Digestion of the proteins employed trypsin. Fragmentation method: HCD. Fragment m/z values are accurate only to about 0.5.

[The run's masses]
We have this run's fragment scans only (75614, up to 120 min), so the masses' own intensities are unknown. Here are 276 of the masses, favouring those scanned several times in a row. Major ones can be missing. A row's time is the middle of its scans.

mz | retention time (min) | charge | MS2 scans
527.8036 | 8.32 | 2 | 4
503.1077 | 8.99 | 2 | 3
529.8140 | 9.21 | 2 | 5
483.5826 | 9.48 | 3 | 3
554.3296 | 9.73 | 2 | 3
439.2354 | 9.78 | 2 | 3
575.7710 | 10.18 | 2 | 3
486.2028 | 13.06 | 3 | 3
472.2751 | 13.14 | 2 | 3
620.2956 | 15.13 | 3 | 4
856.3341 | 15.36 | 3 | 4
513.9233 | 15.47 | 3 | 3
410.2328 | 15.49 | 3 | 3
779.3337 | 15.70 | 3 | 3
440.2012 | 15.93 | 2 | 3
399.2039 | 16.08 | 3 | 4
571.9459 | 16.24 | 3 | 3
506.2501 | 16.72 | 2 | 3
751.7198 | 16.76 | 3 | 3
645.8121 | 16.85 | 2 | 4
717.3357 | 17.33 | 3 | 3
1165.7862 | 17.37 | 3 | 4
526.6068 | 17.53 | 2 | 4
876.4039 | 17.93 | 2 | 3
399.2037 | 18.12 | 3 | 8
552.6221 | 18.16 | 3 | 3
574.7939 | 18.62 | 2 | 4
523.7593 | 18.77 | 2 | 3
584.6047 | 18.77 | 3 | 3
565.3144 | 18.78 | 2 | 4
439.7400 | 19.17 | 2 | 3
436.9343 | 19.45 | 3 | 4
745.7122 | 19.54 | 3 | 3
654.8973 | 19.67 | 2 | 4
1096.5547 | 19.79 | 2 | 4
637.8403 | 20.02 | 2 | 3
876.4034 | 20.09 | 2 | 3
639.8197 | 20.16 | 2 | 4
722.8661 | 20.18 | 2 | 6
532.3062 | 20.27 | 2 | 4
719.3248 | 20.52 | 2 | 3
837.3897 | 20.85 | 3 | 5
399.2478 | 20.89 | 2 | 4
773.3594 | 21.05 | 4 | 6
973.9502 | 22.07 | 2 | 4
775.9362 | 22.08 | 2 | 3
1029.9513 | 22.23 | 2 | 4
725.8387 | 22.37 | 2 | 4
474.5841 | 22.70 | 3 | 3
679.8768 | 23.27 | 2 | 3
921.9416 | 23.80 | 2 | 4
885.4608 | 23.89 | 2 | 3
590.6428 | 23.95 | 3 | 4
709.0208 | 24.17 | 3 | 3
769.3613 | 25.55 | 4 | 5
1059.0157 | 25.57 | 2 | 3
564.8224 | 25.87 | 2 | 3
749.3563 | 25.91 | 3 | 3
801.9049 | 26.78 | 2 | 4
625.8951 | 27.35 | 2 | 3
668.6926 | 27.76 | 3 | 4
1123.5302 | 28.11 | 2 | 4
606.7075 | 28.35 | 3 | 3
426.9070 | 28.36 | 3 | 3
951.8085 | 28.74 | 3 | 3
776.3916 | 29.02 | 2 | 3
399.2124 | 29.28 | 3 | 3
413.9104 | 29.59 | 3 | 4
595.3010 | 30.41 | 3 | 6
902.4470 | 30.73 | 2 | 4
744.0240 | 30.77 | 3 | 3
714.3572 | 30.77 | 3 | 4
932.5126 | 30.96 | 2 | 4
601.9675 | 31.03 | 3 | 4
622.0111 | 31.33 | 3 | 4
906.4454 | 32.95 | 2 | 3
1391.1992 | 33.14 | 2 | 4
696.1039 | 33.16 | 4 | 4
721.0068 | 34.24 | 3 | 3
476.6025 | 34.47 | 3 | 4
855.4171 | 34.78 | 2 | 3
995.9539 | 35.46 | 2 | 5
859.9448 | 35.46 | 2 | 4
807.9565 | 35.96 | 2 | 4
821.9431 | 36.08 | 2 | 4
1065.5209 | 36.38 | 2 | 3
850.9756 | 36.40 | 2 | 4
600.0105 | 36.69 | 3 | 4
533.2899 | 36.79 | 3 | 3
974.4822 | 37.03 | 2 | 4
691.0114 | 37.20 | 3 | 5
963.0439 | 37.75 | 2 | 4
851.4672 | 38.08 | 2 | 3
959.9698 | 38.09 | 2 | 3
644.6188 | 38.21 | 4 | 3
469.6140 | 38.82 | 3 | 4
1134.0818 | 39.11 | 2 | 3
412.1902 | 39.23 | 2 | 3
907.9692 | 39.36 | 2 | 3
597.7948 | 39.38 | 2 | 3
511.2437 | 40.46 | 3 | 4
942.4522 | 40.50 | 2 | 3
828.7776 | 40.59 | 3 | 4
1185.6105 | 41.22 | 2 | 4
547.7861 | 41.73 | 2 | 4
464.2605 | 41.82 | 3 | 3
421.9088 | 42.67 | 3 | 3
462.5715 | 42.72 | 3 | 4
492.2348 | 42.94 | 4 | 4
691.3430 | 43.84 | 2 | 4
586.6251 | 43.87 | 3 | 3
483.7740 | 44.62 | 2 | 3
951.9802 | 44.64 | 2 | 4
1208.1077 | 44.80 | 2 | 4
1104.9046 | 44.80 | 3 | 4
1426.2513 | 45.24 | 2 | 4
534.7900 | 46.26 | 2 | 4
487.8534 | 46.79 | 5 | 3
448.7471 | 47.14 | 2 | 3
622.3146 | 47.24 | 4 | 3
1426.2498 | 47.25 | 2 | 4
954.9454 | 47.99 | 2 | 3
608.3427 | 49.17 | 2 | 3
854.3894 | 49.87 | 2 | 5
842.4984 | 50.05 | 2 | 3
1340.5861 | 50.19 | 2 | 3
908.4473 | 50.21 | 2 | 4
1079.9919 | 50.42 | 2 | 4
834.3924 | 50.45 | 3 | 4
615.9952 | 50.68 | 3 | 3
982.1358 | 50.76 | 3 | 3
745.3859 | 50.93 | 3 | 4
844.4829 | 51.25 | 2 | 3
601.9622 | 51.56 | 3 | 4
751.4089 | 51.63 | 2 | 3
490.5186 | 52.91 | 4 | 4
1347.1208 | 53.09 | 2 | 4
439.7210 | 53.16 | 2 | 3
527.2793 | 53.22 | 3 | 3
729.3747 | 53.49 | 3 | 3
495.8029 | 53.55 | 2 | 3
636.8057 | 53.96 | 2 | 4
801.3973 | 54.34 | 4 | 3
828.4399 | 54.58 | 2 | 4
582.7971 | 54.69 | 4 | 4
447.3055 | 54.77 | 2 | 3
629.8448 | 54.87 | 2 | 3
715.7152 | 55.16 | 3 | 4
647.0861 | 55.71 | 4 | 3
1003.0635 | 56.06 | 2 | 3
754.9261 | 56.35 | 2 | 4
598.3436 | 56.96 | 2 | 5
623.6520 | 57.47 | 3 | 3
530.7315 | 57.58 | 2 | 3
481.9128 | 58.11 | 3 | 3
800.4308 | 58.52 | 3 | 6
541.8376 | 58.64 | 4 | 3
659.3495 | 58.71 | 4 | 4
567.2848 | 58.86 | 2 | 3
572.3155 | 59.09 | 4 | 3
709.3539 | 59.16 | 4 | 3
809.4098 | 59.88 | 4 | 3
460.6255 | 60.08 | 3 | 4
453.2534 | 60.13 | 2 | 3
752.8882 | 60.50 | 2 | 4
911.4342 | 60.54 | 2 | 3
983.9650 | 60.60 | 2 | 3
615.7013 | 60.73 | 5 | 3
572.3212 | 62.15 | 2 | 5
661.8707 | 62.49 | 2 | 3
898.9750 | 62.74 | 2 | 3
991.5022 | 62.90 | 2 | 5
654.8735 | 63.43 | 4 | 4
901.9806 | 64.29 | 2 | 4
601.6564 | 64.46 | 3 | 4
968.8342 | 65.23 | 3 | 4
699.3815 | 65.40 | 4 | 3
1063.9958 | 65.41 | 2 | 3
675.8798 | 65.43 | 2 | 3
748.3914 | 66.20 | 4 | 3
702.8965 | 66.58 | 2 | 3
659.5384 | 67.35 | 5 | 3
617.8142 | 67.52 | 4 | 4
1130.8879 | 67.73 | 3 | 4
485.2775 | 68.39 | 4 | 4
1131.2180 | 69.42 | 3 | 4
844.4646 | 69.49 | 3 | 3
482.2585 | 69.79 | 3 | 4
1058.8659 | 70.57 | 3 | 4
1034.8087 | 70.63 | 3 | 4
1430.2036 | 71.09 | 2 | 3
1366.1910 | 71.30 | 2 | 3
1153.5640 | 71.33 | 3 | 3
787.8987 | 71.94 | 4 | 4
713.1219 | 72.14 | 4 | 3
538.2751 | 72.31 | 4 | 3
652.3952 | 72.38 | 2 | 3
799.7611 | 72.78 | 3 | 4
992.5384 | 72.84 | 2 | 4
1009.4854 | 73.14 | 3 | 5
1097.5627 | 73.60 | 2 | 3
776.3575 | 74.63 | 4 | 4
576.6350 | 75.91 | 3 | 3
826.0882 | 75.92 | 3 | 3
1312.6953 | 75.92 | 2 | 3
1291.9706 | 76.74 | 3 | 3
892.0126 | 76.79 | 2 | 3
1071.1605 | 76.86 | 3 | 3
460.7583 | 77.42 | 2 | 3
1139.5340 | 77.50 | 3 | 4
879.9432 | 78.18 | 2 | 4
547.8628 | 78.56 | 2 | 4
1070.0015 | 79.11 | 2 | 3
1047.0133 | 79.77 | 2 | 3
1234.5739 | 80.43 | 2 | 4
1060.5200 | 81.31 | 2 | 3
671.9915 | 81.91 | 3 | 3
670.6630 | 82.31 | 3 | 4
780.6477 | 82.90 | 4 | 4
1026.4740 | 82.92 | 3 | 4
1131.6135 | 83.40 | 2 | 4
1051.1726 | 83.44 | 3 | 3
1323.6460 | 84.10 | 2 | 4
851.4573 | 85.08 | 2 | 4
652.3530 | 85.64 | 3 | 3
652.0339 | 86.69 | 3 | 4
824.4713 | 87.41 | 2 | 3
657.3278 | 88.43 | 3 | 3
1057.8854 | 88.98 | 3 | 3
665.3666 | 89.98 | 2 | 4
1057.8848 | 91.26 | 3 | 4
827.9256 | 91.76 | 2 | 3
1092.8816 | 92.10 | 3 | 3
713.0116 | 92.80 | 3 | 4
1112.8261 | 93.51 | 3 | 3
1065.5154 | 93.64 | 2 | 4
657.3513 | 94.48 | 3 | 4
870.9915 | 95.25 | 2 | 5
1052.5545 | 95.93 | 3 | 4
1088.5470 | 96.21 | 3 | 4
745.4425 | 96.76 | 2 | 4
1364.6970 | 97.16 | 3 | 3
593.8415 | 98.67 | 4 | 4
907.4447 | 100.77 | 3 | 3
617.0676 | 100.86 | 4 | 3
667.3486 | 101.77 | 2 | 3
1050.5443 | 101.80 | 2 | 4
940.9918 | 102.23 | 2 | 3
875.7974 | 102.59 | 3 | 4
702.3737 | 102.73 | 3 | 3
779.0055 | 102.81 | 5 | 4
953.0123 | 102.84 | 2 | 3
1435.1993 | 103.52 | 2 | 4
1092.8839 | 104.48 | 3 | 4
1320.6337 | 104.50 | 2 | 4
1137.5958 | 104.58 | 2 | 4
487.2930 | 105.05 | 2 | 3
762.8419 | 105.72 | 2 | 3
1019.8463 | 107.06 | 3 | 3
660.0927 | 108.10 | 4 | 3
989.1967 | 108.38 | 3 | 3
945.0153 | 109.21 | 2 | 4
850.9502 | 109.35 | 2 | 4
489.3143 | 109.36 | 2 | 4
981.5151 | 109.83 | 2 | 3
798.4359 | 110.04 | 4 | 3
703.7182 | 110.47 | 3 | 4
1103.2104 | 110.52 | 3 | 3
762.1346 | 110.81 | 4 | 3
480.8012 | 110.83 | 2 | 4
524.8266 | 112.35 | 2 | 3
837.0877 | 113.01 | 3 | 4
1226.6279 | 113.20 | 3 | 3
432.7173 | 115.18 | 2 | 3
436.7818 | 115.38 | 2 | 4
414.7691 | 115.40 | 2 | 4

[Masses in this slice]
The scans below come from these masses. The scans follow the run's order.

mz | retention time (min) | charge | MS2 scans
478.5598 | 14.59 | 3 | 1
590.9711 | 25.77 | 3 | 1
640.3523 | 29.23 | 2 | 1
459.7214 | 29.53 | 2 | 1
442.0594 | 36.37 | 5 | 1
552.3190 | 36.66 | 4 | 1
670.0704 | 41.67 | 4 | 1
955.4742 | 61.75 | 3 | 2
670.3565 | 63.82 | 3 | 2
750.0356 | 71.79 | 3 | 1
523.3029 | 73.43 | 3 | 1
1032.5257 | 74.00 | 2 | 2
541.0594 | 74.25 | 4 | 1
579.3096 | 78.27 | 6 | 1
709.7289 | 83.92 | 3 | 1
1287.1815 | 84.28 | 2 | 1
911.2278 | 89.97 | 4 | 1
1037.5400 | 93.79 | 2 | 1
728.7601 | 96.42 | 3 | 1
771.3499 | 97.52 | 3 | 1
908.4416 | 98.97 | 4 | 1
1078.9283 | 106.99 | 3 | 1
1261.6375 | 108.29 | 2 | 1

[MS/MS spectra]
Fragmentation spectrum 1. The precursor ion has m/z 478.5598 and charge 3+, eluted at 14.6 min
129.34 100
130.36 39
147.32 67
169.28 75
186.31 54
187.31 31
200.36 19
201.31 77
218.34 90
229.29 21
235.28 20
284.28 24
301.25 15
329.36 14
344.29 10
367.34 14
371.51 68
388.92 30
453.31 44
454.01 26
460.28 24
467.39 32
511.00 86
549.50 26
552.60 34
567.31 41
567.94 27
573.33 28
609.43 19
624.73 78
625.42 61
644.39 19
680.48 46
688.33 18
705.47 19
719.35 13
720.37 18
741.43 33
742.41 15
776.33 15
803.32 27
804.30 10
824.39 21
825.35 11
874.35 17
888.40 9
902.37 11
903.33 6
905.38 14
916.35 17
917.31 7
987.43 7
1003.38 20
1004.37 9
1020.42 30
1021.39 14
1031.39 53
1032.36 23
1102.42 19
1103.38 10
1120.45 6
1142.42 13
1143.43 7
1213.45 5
Shortlist: {"GQDLDEARAMEAK": "99%"}
Peak assignments: 129.34 (y1-H2O), 218.34 (y2), 511.00 (y9++), 624.73 (y11++), 169.28 (b2-NH3), 147.32 (y1), 186.31 (b2), 453.31 (y8++), 567.31 (y10++), 388.92 (y7++), 549.50 (y5), 284.28 (b3-NH3), 200.36 (y2-H2O), 705.47 (y6), 644.39 (b12++), 301.25 (b3), 329.36 (y3-H2O)

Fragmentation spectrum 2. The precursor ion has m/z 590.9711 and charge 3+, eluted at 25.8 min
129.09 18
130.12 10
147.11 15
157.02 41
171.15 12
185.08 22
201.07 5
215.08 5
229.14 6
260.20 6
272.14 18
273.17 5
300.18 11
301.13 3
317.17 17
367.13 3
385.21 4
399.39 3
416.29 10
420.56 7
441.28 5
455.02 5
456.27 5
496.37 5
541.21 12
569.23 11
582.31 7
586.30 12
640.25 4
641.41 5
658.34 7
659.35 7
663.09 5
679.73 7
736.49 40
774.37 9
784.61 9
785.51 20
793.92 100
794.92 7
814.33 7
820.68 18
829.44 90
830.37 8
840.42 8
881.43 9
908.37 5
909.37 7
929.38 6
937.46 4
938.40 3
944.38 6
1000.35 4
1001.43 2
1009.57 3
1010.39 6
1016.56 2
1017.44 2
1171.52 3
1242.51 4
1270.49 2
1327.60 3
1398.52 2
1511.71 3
Shortlist: {"LADLRGQNEDQN[Deamidated]VGIK": "50%", "LADLRGQNEDQ[Deamidated]NVGIK": "25%", "LADLRGQN[Deamidated]EDQNVGIK": "15%"}
The doubt is over which residue is modified.
Peak assignments (first sequence): 793.92 (y14++), 829.44 (y15++), 157.02 (a2), 736.49 (y13++), 185.08 (b2), 820.68 (y15-H2O++ or y15-NH3++), 272.14 (a3), 129.09 (y1-H2O), 317.17 (y3), 147.11 (y1), 569.23 (b5), 300.18 (b3 or y3-NH3), 416.29 (y4), 774.37 (y7), 840.42 (a8), 659.35 (y6), 679.73 (y12++), 260.20 (y2), 641.41 (y6-H2O), 385.21 (a4), 1511.71 (b14), 1017.44 (y9)

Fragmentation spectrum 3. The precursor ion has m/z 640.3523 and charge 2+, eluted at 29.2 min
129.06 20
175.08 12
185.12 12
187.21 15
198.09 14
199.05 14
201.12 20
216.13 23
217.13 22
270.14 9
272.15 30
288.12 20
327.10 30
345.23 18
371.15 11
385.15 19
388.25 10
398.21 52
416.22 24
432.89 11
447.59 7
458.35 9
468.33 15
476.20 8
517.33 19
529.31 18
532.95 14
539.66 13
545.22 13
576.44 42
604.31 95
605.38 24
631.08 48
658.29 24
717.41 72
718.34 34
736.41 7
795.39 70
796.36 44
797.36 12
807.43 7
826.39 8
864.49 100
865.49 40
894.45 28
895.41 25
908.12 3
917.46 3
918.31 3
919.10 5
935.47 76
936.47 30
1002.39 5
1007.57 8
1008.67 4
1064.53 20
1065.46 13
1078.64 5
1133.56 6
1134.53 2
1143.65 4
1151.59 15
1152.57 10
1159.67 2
Shortlist: {"GASEAFISTLRK": "99%"}
Peak assignments: 864.49 (y7), 604.31 (y5), 935.47 (y8), 717.41 (y6), 398.21 (y3-H2O or b5-H2O), 631.08 (prec-H2O++), 576.44 (y10++), 865.49 (y7 isotope), 718.34 (y6 isotope), 327.10 (b4-H2O), 936.47 (y8 isotope), 605.38 (y5 isotope), 658.29 (b7-H2O), 416.22 (y3 or b5), 216.13 (b3), 1064.53 (y9), 129.06 (b2), 517.33 (y4), 345.23 (b4), 468.33 (y8++), 1151.59 (y10), 198.09 (b3-H2O), 532.95 (y9++), 545.22 (b6-H2O), 1065.46 (y9 isotope), 432.89 (y7++), 1152.57 (y10 isotope), 917.46 (y8-H2O)

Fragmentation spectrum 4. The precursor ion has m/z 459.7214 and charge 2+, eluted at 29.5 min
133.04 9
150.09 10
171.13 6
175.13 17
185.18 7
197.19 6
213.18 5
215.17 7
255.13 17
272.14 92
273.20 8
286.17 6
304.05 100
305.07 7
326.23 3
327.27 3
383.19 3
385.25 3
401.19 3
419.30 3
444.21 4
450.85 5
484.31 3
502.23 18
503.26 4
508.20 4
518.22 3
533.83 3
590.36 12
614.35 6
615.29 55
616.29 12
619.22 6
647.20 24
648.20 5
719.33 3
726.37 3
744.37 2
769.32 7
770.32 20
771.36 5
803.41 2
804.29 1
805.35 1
Shortlist: {"SSIPDM[Oxidation]PR": "80%"}
Peak assignments: 272.14 (y2), 647.20 (b6), 175.13 (y1 or b2), 255.13 (y2-NH3), 619.22 (a6), 614.35 (y5-NH3), 450.85 (prec-H2O++), 648.20 (b6 isotope), 401.19 (y3-H2O), 419.30 (y3), 385.25 (b4)

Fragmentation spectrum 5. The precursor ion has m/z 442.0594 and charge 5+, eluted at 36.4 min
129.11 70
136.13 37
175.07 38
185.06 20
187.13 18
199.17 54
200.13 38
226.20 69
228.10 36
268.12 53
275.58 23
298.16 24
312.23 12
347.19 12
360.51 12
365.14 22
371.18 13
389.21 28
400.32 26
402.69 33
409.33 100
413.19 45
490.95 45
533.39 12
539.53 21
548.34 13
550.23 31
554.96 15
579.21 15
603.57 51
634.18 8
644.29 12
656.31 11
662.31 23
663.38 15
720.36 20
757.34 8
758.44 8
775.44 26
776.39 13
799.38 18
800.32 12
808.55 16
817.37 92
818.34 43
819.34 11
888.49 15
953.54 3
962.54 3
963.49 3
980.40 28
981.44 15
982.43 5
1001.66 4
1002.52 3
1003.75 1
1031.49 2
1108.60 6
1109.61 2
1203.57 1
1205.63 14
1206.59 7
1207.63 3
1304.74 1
Shortlist: {"LLNIHPSLLPKYPGLHTHR": "99%"}
Peak assignments: 409.33 (y7++), 817.37 (y7), 199.17 (a2), 603.57 (y10++), 490.95 (y8++), 413.19 (y3), 818.34 (y7 isotope), 175.07 (y1), 136.13 (imm. Y), 402.69 (y10+++), 550.23 (y4), 980.40 (y8), 775.44 (b7), 275.58 (y4++), 539.53 (y14+++), 720.36 (y6), 799.38 (y7-H2O or y14-H2O++), 808.55 (y14++), 981.44 (y8 isotope), 888.49 (b8), 554.96 (y9++), 1205.63 (y10), 776.39 (b7 isotope), 312.23 (y2), 758.44 (b7-NH3), 757.34 (b7-H2O), 1206.59 (y10 isotope), 1108.60 (y9), 1001.66 (b9), 963.49 (y8-NH3), 1002.52 (b9 isotope), 962.54 (y8-H2O), 1109.61 (y9 isotope)

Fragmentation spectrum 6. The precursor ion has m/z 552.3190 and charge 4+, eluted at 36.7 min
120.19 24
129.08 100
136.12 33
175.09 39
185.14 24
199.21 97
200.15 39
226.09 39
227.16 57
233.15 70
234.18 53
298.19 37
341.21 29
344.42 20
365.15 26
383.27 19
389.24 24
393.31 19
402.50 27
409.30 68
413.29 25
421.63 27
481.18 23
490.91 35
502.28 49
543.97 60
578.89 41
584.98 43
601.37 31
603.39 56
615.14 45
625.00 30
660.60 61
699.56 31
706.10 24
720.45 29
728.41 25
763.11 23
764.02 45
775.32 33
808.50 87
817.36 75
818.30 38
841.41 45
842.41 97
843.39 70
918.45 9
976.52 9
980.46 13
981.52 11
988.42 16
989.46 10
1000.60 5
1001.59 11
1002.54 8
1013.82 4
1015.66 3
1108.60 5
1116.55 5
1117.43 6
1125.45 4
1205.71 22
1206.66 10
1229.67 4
The same neutral mass as scan 5, in a different charge state and at about the same time. Recurring here: that scan's y7, y7++, y8, y8++, y9, y10, y10++ and y14++.
Shortlist: {"LLNIHPSLLPKYPGLHTHR": "99%"}
Peak assignments: 199.21 (a2), 808.50 (y14++), 817.36 (y7), 409.30 (y7++), 227.16 (b2), 603.39 (y10++), 584.98 (y15+++), 175.09 (y1), 818.30 (y7 isotope), 490.91 (y8++), 136.12 (imm. Y), 775.32 (b7), 341.21 (b3), 720.45 (y6), 413.29 (y3), 1205.71 (y10), 980.46 (y8), 1001.59 (b9), 1206.66 (y10 isotope), 1002.54 (b9 isotope), 1108.60 (y9)

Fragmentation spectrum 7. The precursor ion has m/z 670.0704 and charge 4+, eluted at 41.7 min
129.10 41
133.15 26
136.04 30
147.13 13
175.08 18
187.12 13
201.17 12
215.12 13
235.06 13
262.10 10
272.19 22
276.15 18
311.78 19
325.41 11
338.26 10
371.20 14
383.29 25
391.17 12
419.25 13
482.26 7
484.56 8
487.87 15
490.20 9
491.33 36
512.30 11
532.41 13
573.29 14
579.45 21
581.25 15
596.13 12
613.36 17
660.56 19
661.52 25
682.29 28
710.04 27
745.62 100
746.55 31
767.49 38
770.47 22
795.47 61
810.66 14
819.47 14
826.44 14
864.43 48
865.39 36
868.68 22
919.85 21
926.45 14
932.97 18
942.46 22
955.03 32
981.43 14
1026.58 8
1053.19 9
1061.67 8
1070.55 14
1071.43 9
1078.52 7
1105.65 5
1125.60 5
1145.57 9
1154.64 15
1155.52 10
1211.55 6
Shortlist: {"VRTHGVDTDYPLDHEFITGGEYR": "99%"}
Peak assignments: 795.47 (y7), 767.49 (y13++), 491.33 (b9++), 136.04 (imm. Y), 682.29 (y6), 710.04 (y12-H2O++ or y18+++), 383.29 (b7++), 942.46 (y8), 868.68 (b15++), 579.45 (b15+++), 276.15 (b5++), 932.97 (b16-H2O++), 175.08 (y1), 581.25 (y5), 981.43 (b9), 338.26 (y2), 482.26 (b9-H2O++), 1211.55 (y21++)

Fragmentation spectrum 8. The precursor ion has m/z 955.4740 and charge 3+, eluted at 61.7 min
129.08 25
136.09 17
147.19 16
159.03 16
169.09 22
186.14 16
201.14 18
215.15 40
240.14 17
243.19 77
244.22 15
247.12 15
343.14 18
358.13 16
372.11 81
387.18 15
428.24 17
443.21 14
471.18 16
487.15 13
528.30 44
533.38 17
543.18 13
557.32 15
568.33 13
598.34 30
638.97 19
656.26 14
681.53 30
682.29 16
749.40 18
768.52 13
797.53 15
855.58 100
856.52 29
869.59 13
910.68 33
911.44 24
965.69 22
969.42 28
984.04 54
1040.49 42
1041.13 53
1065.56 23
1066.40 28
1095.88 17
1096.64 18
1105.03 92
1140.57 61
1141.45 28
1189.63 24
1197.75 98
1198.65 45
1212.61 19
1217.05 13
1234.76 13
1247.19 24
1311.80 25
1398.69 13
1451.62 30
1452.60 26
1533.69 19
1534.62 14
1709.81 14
Shortlist: {"LEEVNAELEQPDVWNEPERAQALGK": "99%"}
Peak assignments: 855.58 (y15++), 1197.75 (y21++), 1105.03 (y19++), 372.11 (b3), 243.19 (b2), 1140.57 (y20++), 984.04 (y17++), 1040.49 (y18++), 215.15 (a2), 969.42 (y9), 1311.80 (y23++), 129.08 (y1-H2O), 1247.19 (y22++), 1212.61 (y11), 749.40 (y13++), 471.18 (b4), 186.14 (y2-H2O), 159.03 (imm. W), 147.19 (y1), 557.32 (a5), 443.21 (a4), 1709.81 (y15), 656.26 (b6), 568.33 (b5-NH3), 1398.69 (y12)

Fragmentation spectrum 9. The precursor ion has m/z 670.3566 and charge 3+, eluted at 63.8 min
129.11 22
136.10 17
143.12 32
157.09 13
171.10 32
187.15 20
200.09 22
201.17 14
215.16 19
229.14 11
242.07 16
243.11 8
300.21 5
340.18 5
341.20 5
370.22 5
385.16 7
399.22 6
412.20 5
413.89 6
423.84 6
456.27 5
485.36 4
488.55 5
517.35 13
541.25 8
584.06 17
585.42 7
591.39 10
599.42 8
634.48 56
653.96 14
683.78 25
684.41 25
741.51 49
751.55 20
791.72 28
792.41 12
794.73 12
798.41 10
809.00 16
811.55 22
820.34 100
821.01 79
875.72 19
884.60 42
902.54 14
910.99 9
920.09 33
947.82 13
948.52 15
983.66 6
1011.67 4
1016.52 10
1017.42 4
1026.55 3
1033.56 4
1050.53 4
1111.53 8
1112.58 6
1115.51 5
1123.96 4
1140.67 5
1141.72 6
Shortlist: unknown

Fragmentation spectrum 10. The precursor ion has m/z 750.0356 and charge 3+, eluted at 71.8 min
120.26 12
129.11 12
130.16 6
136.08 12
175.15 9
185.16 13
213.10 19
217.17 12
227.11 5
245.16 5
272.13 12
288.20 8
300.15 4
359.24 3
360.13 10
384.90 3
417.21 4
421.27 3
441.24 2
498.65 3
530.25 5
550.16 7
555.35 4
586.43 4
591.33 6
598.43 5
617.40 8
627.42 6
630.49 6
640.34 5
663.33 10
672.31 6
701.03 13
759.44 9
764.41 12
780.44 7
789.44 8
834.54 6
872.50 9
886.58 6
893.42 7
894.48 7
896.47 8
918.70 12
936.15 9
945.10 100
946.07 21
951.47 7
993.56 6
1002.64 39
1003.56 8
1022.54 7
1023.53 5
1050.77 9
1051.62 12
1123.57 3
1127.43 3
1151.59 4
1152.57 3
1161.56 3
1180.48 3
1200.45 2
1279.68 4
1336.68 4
Shortlist: {"FPDPVDRAAQEEEFSLELR": "99%"}
Peak assignments: 945.10 (y16++), 1002.64 (y17++), 701.03 (y18+++), 764.41 (y6), 217.17 (a2), 360.13 (b3), 1050.77 (y18++), 936.15 (y16-H2O++), 175.15 (y1), 288.20 (y2), 617.40 (y5), 896.47 (y15++), 789.44 (y13++), 1022.54 (y8), 893.42 (y7), 780.44 (y13-H2O++), 951.47 (b9-H2O), 993.56 (y17-H2O++), 640.34 (y10++), 245.16 (b2), 1023.53 (y8 isotope), 227.11 (b2-H2O), 530.25 (y4), 1151.59 (y9), 417.21 (y3), 1279.68 (y10), 1152.57 (y9 isotope)

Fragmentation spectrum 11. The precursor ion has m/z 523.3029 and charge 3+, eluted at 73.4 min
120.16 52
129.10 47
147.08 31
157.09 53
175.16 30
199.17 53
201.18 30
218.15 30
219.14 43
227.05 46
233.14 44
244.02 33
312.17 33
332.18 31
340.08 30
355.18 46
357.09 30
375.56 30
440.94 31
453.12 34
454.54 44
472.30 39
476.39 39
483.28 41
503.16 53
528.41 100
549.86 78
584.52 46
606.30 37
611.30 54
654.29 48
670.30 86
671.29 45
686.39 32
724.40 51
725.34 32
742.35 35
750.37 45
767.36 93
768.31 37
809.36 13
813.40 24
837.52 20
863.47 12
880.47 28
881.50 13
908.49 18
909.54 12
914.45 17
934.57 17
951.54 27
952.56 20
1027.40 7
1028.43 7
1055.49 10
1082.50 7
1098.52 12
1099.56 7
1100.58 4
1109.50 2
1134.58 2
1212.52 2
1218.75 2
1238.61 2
Shortlist: {"QDIIFAILK[Carbamyl]QHAK": "85%"}
Peak assignments: 767.36 (y6), 549.86 (y9++), 120.16 (imm. F), 654.29 (y5), 129.10 (y1-H2O), 355.18 (y3), 483.28 (y4), 476.39 (y8++), 606.30 (y10++), 768.31 (y6 isotope), 244.02 (b2), 440.94 (y7++), 147.08 (y1), 218.15 (y2), 357.09 (b3), 880.47 (y7), 951.54 (y8), 952.56 (y8 isotope), 914.45 (b8), 934.57 (y8-NH3), 881.50 (y7 isotope), 1098.52 (y9), 863.47 (y7-NH3), 1099.56 (y9 isotope)

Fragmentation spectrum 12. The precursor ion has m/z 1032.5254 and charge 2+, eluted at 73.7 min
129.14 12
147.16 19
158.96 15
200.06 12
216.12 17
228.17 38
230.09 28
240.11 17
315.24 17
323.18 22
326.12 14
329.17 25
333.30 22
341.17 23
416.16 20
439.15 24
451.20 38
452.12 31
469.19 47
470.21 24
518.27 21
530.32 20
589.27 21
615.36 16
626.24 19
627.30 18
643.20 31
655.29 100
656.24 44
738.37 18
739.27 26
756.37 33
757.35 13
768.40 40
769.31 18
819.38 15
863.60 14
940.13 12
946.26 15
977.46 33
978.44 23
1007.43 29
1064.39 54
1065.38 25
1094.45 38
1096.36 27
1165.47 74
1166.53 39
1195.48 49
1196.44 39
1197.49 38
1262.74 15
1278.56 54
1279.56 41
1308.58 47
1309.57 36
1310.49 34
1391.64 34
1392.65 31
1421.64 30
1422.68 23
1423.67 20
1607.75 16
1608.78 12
Shortlist: not identified

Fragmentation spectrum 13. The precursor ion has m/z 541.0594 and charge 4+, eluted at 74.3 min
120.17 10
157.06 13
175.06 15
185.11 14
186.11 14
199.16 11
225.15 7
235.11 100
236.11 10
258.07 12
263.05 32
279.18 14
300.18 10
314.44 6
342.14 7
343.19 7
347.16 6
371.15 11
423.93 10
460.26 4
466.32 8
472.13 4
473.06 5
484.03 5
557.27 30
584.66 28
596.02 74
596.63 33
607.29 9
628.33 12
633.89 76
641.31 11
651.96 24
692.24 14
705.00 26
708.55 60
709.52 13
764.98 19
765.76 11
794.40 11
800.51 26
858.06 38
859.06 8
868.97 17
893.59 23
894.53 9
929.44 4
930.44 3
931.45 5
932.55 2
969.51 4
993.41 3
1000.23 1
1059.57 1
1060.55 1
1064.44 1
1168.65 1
Shortlist: {"DFIADAILSRKPQVVGIYR": "99%"}
Peak assignments: 235.11 (a2), 633.89 (y17+++), 596.02 (y16+++), 708.55 (y12++), 858.06 (y15++), 263.05 (b2), 800.51 (y14++), 651.96 (y11++), 893.59 (y16++), 764.98 (y13++), 175.06 (y1), 157.06 (y1-H2O), 120.17 (imm. F), 607.29 (y5), 466.32 (y8++), 931.45 (y8), 932.55 (y8 isotope), 1059.57 (y9)

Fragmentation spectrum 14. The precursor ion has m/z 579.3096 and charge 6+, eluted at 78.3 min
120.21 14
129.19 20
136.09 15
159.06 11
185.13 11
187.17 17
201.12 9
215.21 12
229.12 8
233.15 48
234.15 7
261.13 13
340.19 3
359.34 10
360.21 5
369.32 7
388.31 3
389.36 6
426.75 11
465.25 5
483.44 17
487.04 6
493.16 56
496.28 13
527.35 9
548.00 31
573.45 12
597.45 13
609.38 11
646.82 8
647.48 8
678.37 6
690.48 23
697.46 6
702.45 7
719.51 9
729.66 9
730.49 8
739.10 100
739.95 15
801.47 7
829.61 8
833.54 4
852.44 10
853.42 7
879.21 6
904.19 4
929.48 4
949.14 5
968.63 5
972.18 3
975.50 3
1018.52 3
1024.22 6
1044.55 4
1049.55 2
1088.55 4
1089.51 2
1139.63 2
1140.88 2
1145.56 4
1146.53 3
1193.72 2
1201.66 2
Shortlist: {"LTQDVLDIAREHHWVTYAEVEIDKLHALR": "99%"}
Peak assignments: 548.00 (y9++), 483.44 (y8++), 187.17 (a2), 136.09 (imm. Y), 597.45 (y10++), 496.28 (y4), 215.21 (b2), 159.06 (imm. W), 426.75 (y7++), 609.38 (y5), 359.34 (y3), 852.44 (y7), 719.51 (y6-H2O), 829.61 (y14++), 369.32 (y6++), 853.42 (y7 isotope), 697.46 (y12++), 879.21 (y15++), 1139.63 (b19++), 1193.72 (y10)

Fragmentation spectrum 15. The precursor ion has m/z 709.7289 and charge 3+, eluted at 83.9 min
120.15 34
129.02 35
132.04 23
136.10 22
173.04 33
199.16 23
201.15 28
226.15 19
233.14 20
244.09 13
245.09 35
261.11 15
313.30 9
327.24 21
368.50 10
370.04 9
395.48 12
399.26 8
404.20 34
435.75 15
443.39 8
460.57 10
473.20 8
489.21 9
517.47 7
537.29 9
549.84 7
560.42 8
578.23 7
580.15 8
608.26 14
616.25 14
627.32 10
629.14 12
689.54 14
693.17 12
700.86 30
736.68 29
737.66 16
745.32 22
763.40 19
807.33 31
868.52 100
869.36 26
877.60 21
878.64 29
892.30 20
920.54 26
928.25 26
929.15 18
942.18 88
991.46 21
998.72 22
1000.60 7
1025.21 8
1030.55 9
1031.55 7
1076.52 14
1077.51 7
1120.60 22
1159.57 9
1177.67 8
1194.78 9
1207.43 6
Shortlist: {"TPKPIAQALAEGKSLDDFLI": "99%"}
Peak assignments: 868.52 (b17++), 942.18 (b18++), 245.09 (y2), 120.15 (imm. F), 404.20 (b8++), 807.33 (b8), 920.54 (b9), 199.16 (b2), 132.04 (y1), 998.72 (b19++), 1120.60 (b11), 991.46 (b10), 327.24 (b3), 608.26 (b6), 1159.57 (b12-H2O), 537.29 (b5), 489.21 (y4-H2O), 1177.67 (b12), 1207.43 (y11)

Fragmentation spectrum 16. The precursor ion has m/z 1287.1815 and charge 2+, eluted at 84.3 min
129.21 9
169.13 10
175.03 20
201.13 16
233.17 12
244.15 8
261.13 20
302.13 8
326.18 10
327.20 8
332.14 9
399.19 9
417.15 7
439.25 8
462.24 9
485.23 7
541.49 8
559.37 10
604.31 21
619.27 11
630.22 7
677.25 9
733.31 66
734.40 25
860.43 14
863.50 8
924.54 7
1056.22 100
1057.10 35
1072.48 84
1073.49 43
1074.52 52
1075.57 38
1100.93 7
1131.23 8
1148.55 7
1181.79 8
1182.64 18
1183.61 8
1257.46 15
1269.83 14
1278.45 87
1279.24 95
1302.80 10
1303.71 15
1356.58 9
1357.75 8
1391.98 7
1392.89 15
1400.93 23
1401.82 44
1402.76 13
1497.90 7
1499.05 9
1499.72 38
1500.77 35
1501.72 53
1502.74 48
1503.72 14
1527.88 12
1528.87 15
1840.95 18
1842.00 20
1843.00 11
Shortlist: {"YIADRQLPDKAIDLIDEAASSIR": "90%"}
Peak assignments: 1056.22 (y19++), 1278.45 (prec-H2O++), 1072.48 (b9), 733.31 (y7), 1501.72 (y14), 1074.52 (y10), 1502.74 (y14 isotope), 1073.49 (b9 isotope), 1499.72 (b13), 1075.57 (y10 isotope), 1500.77 (b13 isotope), 734.40 (y7 isotope), 604.31 (y6), 175.03 (y1), 1842.00 (b16 isotope), 1182.64 (b10-H2O), 1840.95 (b16), 860.43 (b7), 619.27 (b5), 1302.80 (y12), 462.24 (y4), 863.50 (b15++)

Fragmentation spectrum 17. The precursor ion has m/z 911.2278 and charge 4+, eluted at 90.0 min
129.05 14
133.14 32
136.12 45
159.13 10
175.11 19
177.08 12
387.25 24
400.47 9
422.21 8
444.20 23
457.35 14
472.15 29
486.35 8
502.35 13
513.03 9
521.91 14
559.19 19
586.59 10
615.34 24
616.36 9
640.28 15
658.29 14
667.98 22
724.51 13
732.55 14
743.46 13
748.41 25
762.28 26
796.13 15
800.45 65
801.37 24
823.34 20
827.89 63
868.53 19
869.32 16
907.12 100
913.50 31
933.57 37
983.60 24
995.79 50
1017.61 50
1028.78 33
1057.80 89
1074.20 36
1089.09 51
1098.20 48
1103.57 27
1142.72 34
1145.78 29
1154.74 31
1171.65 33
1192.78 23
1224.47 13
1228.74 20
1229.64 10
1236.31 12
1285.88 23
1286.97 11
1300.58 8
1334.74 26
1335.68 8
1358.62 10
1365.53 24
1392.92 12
Shortlist: {"GNYHSVSITINATHIEQVETLYEELGKIDIVR": "99%"}
Peak assignments: 1057.80 (y28+++), 800.45 (y7), 1089.09 (b20-H2O++), 1017.61 (y17++), 995.79 (y26+++), 1098.20 (b20++), 136.12 (imm. Y), 933.57 (b17++), 1074.20 (y18++), 1142.72 (y19++), 1028.78 (y27+++), 1171.65 (y10), 913.50 (y8), 1154.74 (b21++), 472.15 (b4), 1145.78 (b21-H2O++), 1103.57 (y29+++), 1334.74 (y11), 762.28 (y19+++), 748.41 (b14++), 1365.53 (b24++), 801.37 (y7 isotope), 387.25 (y3), 615.34 (y5), 444.20 (a4), 1285.88 (y22++), 667.98 (y11++), 1228.74 (y21++), 175.11 (y1), 559.19 (b5), 640.28 (b6-H2O), 521.91 (y9++), 732.55 (b20+++), 457.35 (y8++), 658.29 (b6), 502.35 (y4), 724.51 (y12++), 743.46 (y6), 1236.31 (b22++), 1392.92 (y24++), 586.59 (y10++), 1358.62 (b13), 616.36 (y5 isotope), 1300.58 (b23++), 1335.68 (y11 isotope)

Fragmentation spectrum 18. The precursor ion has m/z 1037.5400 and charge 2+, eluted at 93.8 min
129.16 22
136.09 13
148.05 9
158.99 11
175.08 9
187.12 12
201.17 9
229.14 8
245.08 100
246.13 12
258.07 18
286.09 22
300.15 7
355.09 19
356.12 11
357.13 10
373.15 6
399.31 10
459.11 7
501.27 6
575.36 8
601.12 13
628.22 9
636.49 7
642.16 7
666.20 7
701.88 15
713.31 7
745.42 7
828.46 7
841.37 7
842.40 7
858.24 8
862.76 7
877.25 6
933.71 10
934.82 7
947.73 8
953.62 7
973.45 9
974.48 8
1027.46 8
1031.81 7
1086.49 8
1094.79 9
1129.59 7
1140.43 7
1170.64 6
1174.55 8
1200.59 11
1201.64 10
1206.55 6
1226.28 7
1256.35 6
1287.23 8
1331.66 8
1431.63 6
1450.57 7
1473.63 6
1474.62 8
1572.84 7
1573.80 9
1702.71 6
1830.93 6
Shortlist: {"VWIFKGEILGGMAAVEQPE": "99%"}
Peak assignments: 245.08 (y2), 286.09 (b2), 355.09 (y3-H2O), 258.07 (a2), 701.88 (b13++), 601.12 (y5), 1200.59 (b11), 158.99 (imm. W), 1201.64 (b11 isotope), 399.31 (b3), 973.45 (b8), 148.05 (y1), 1331.66 (b12), 1086.49 (b9), 1572.84 (b15), 713.31 (b6-H2O), 373.15 (y3), 1473.63 (b14)

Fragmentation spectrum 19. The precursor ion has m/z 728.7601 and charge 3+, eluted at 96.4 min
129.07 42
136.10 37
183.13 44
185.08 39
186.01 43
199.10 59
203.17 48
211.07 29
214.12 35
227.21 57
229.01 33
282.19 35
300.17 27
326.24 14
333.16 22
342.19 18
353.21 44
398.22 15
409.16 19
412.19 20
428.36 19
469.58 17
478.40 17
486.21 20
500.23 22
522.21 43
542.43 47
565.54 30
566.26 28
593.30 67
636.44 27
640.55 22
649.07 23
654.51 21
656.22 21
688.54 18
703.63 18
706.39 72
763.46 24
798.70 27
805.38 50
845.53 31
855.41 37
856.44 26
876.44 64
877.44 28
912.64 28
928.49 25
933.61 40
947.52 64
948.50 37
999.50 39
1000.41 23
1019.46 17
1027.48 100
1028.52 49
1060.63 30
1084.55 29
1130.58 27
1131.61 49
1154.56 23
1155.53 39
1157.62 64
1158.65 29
Shortlist: {"FGGVPRQVSVPLAAVLAIYAR": "99%"}
Peak assignments: 1027.48 (b10), 706.39 (y6), 593.30 (y5), 947.52 (y9), 1157.62 (y11), 876.44 (y8), 805.38 (y7), 1028.52 (b10 isotope), 522.21 (y4), 136.10 (imm. Y), 948.50 (y9 isotope), 1060.63 (y10), 1158.65 (y11 isotope), 912.64 (y17++), 877.44 (y8 isotope), 928.49 (b9), 333.16 (a4), 409.16 (y3), 1019.46 (y20++)

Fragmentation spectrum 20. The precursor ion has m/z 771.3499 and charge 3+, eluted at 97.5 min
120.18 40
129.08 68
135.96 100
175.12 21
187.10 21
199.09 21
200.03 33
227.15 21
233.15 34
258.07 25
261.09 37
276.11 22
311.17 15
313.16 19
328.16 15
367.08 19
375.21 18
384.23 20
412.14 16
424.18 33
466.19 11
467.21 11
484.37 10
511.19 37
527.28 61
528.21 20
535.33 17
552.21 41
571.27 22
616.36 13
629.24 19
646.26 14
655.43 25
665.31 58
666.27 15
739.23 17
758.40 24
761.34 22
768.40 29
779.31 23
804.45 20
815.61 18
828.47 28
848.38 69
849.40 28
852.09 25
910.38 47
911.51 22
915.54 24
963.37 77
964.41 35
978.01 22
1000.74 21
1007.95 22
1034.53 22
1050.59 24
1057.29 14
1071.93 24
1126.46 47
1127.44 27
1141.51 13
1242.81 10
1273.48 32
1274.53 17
Shortlist: {"[Gln->pyro-Glu]-QLAQQLNMEFYDSDQEIEK": "99%"}
Peak assignments: 135.96 (imm. Y), 963.37 (y8), 848.38 (y7), 129.08 (y1-H2O), 665.31 (b6), 910.38 (b8), 1126.46 (y9), 552.21 (b5), 120.18 (imm. F), 511.19 (b9-H2O++), 964.41 (y8 isotope), 424.18 (b4), 1273.48 (y10), 849.40 (y7 isotope), 1127.44 (y9 isotope), 258.07 (y2-H2O), 758.40 (y12-H2O++), 779.31 (b7), 911.51 (b8 isotope), 276.11 (y2), 761.34 (y6), 629.24 (y5-NH3), 1274.53 (y10 isotope), 666.27 (b6 isotope), 646.26 (y5)

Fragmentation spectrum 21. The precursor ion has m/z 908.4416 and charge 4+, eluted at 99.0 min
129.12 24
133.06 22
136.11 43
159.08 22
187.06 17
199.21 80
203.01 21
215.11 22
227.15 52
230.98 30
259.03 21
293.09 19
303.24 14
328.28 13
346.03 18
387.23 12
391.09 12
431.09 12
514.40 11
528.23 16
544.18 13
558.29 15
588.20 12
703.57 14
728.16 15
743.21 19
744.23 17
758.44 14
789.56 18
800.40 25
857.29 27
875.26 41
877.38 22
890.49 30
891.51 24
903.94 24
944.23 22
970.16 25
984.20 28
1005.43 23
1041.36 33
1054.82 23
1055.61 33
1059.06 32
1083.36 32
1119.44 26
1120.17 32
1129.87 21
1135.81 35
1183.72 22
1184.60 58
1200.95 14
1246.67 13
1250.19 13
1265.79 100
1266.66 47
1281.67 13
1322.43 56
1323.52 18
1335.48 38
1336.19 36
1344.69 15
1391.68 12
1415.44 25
Shortlist: {"LLTETEDWLYEEGEDQAKQAYIDKLEELMK": "90%"}
Peak assignments: 1265.79 (y21++), 199.21 (a2), 1322.43 (y22++), 227.15 (b2), 136.11 (imm. Y), 1135.81 (y28+++), 1059.06 (y26+++), 890.49 (y7), 1119.44 (y19++), 1415.44 (y23++), 129.12 (y1-H2O), 1005.43 (y8), 159.08 (imm. W), 558.29 (b5), 328.28 (b3), 1281.67 (y10), 1246.67 (b10-H2O), 391.09 (y3)

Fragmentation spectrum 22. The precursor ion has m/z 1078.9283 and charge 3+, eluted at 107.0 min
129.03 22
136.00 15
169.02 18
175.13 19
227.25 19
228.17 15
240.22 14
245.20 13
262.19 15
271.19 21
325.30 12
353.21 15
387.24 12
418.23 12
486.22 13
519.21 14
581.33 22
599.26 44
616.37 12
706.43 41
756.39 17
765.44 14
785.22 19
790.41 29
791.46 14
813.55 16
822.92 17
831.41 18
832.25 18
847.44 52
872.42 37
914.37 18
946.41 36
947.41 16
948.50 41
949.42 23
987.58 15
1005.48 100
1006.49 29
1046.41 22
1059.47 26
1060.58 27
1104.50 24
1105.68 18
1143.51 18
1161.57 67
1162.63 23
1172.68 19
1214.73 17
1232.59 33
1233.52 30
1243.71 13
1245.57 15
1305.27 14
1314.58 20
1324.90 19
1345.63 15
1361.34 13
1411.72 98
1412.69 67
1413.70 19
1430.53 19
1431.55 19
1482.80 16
Shortlist: unknown

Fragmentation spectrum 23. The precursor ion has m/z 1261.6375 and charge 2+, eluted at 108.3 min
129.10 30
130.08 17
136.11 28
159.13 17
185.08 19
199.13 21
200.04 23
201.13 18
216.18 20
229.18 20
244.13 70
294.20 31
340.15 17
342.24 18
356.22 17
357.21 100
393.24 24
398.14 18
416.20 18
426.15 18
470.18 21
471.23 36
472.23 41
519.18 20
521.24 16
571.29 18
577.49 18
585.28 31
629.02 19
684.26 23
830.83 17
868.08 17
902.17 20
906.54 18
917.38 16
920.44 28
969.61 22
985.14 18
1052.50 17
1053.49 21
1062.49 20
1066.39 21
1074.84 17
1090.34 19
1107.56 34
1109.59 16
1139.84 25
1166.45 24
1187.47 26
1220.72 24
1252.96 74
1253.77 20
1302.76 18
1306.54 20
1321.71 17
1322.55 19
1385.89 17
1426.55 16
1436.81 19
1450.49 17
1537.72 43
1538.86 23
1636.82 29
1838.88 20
Shortlist: {"NELLDVSDVSETINSIREDVFK": "99%"}
Peak assignments: 357.21 (b3), 1252.96 (prec-H2O++), 244.13 (b2), 1537.72 (y13), 1107.56 (y9), 294.20 (y2), 585.28 (b5), 129.10 (y1-H2O), 1636.82 (y14), 920.44 (y16++), 393.24 (y3), 1220.72 (y10), 684.26 (b6), 1538.86 (y13 isotope), 969.61 (y17++), 470.18 (b4), 1838.88 (y16), 216.18 (a2), 906.54 (y7), 1321.71 (y11), 340.15 (b3-NH3)

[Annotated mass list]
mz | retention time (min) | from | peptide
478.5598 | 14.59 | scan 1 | GQDLDEARAMEAK
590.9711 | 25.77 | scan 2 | LADLRGQNEDQN[Deamidated]VGIK (site uncertain)
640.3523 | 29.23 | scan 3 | GASEAFISTLRK
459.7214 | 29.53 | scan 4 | SSIPDM[Oxidation]PR (uncertain)
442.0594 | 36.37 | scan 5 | LLNIHPSLLPKYPGLHTHR
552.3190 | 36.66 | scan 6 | LLNIHPSLLPKYPGLHTHR
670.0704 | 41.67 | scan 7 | VRTHGVDTDYPLDHEFITGGEYR
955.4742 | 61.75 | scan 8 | LEEVNAELEQPDVWNEPERAQALGK
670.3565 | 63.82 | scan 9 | unknown
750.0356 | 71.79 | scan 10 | FPDPVDRAAQEEEFSLELR
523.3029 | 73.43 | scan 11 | QDIIFAILK[Carbamyl]QHAK
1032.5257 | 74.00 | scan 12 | unknown
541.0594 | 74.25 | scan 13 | DFIADAILSRKPQVVGIYR
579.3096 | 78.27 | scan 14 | LTQDVLDIAREHHWVTYAEVEIDKLHALR
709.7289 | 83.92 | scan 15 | TPKPIAQALAEGKSLDDFLI
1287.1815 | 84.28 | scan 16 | YIADRQLPDKAIDLIDEAASSIR
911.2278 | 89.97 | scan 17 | GNYHSVSITINATHIEQVETLYEELGKIDIVR
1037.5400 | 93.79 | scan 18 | VWIFKGEILGGMAAVEQPE
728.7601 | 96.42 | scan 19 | FGGVPRQVSVPLAAVLAIYAR
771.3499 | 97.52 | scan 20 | [Gln->pyro-Glu]-QLAQQLNMEFYDSDQEIEK
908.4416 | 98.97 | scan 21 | LLTETEDWLYEEGEDQAKQAYIDKLEELMK
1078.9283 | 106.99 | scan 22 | unknown
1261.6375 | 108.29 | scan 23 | NELLDVSDVSETINSIREDVFK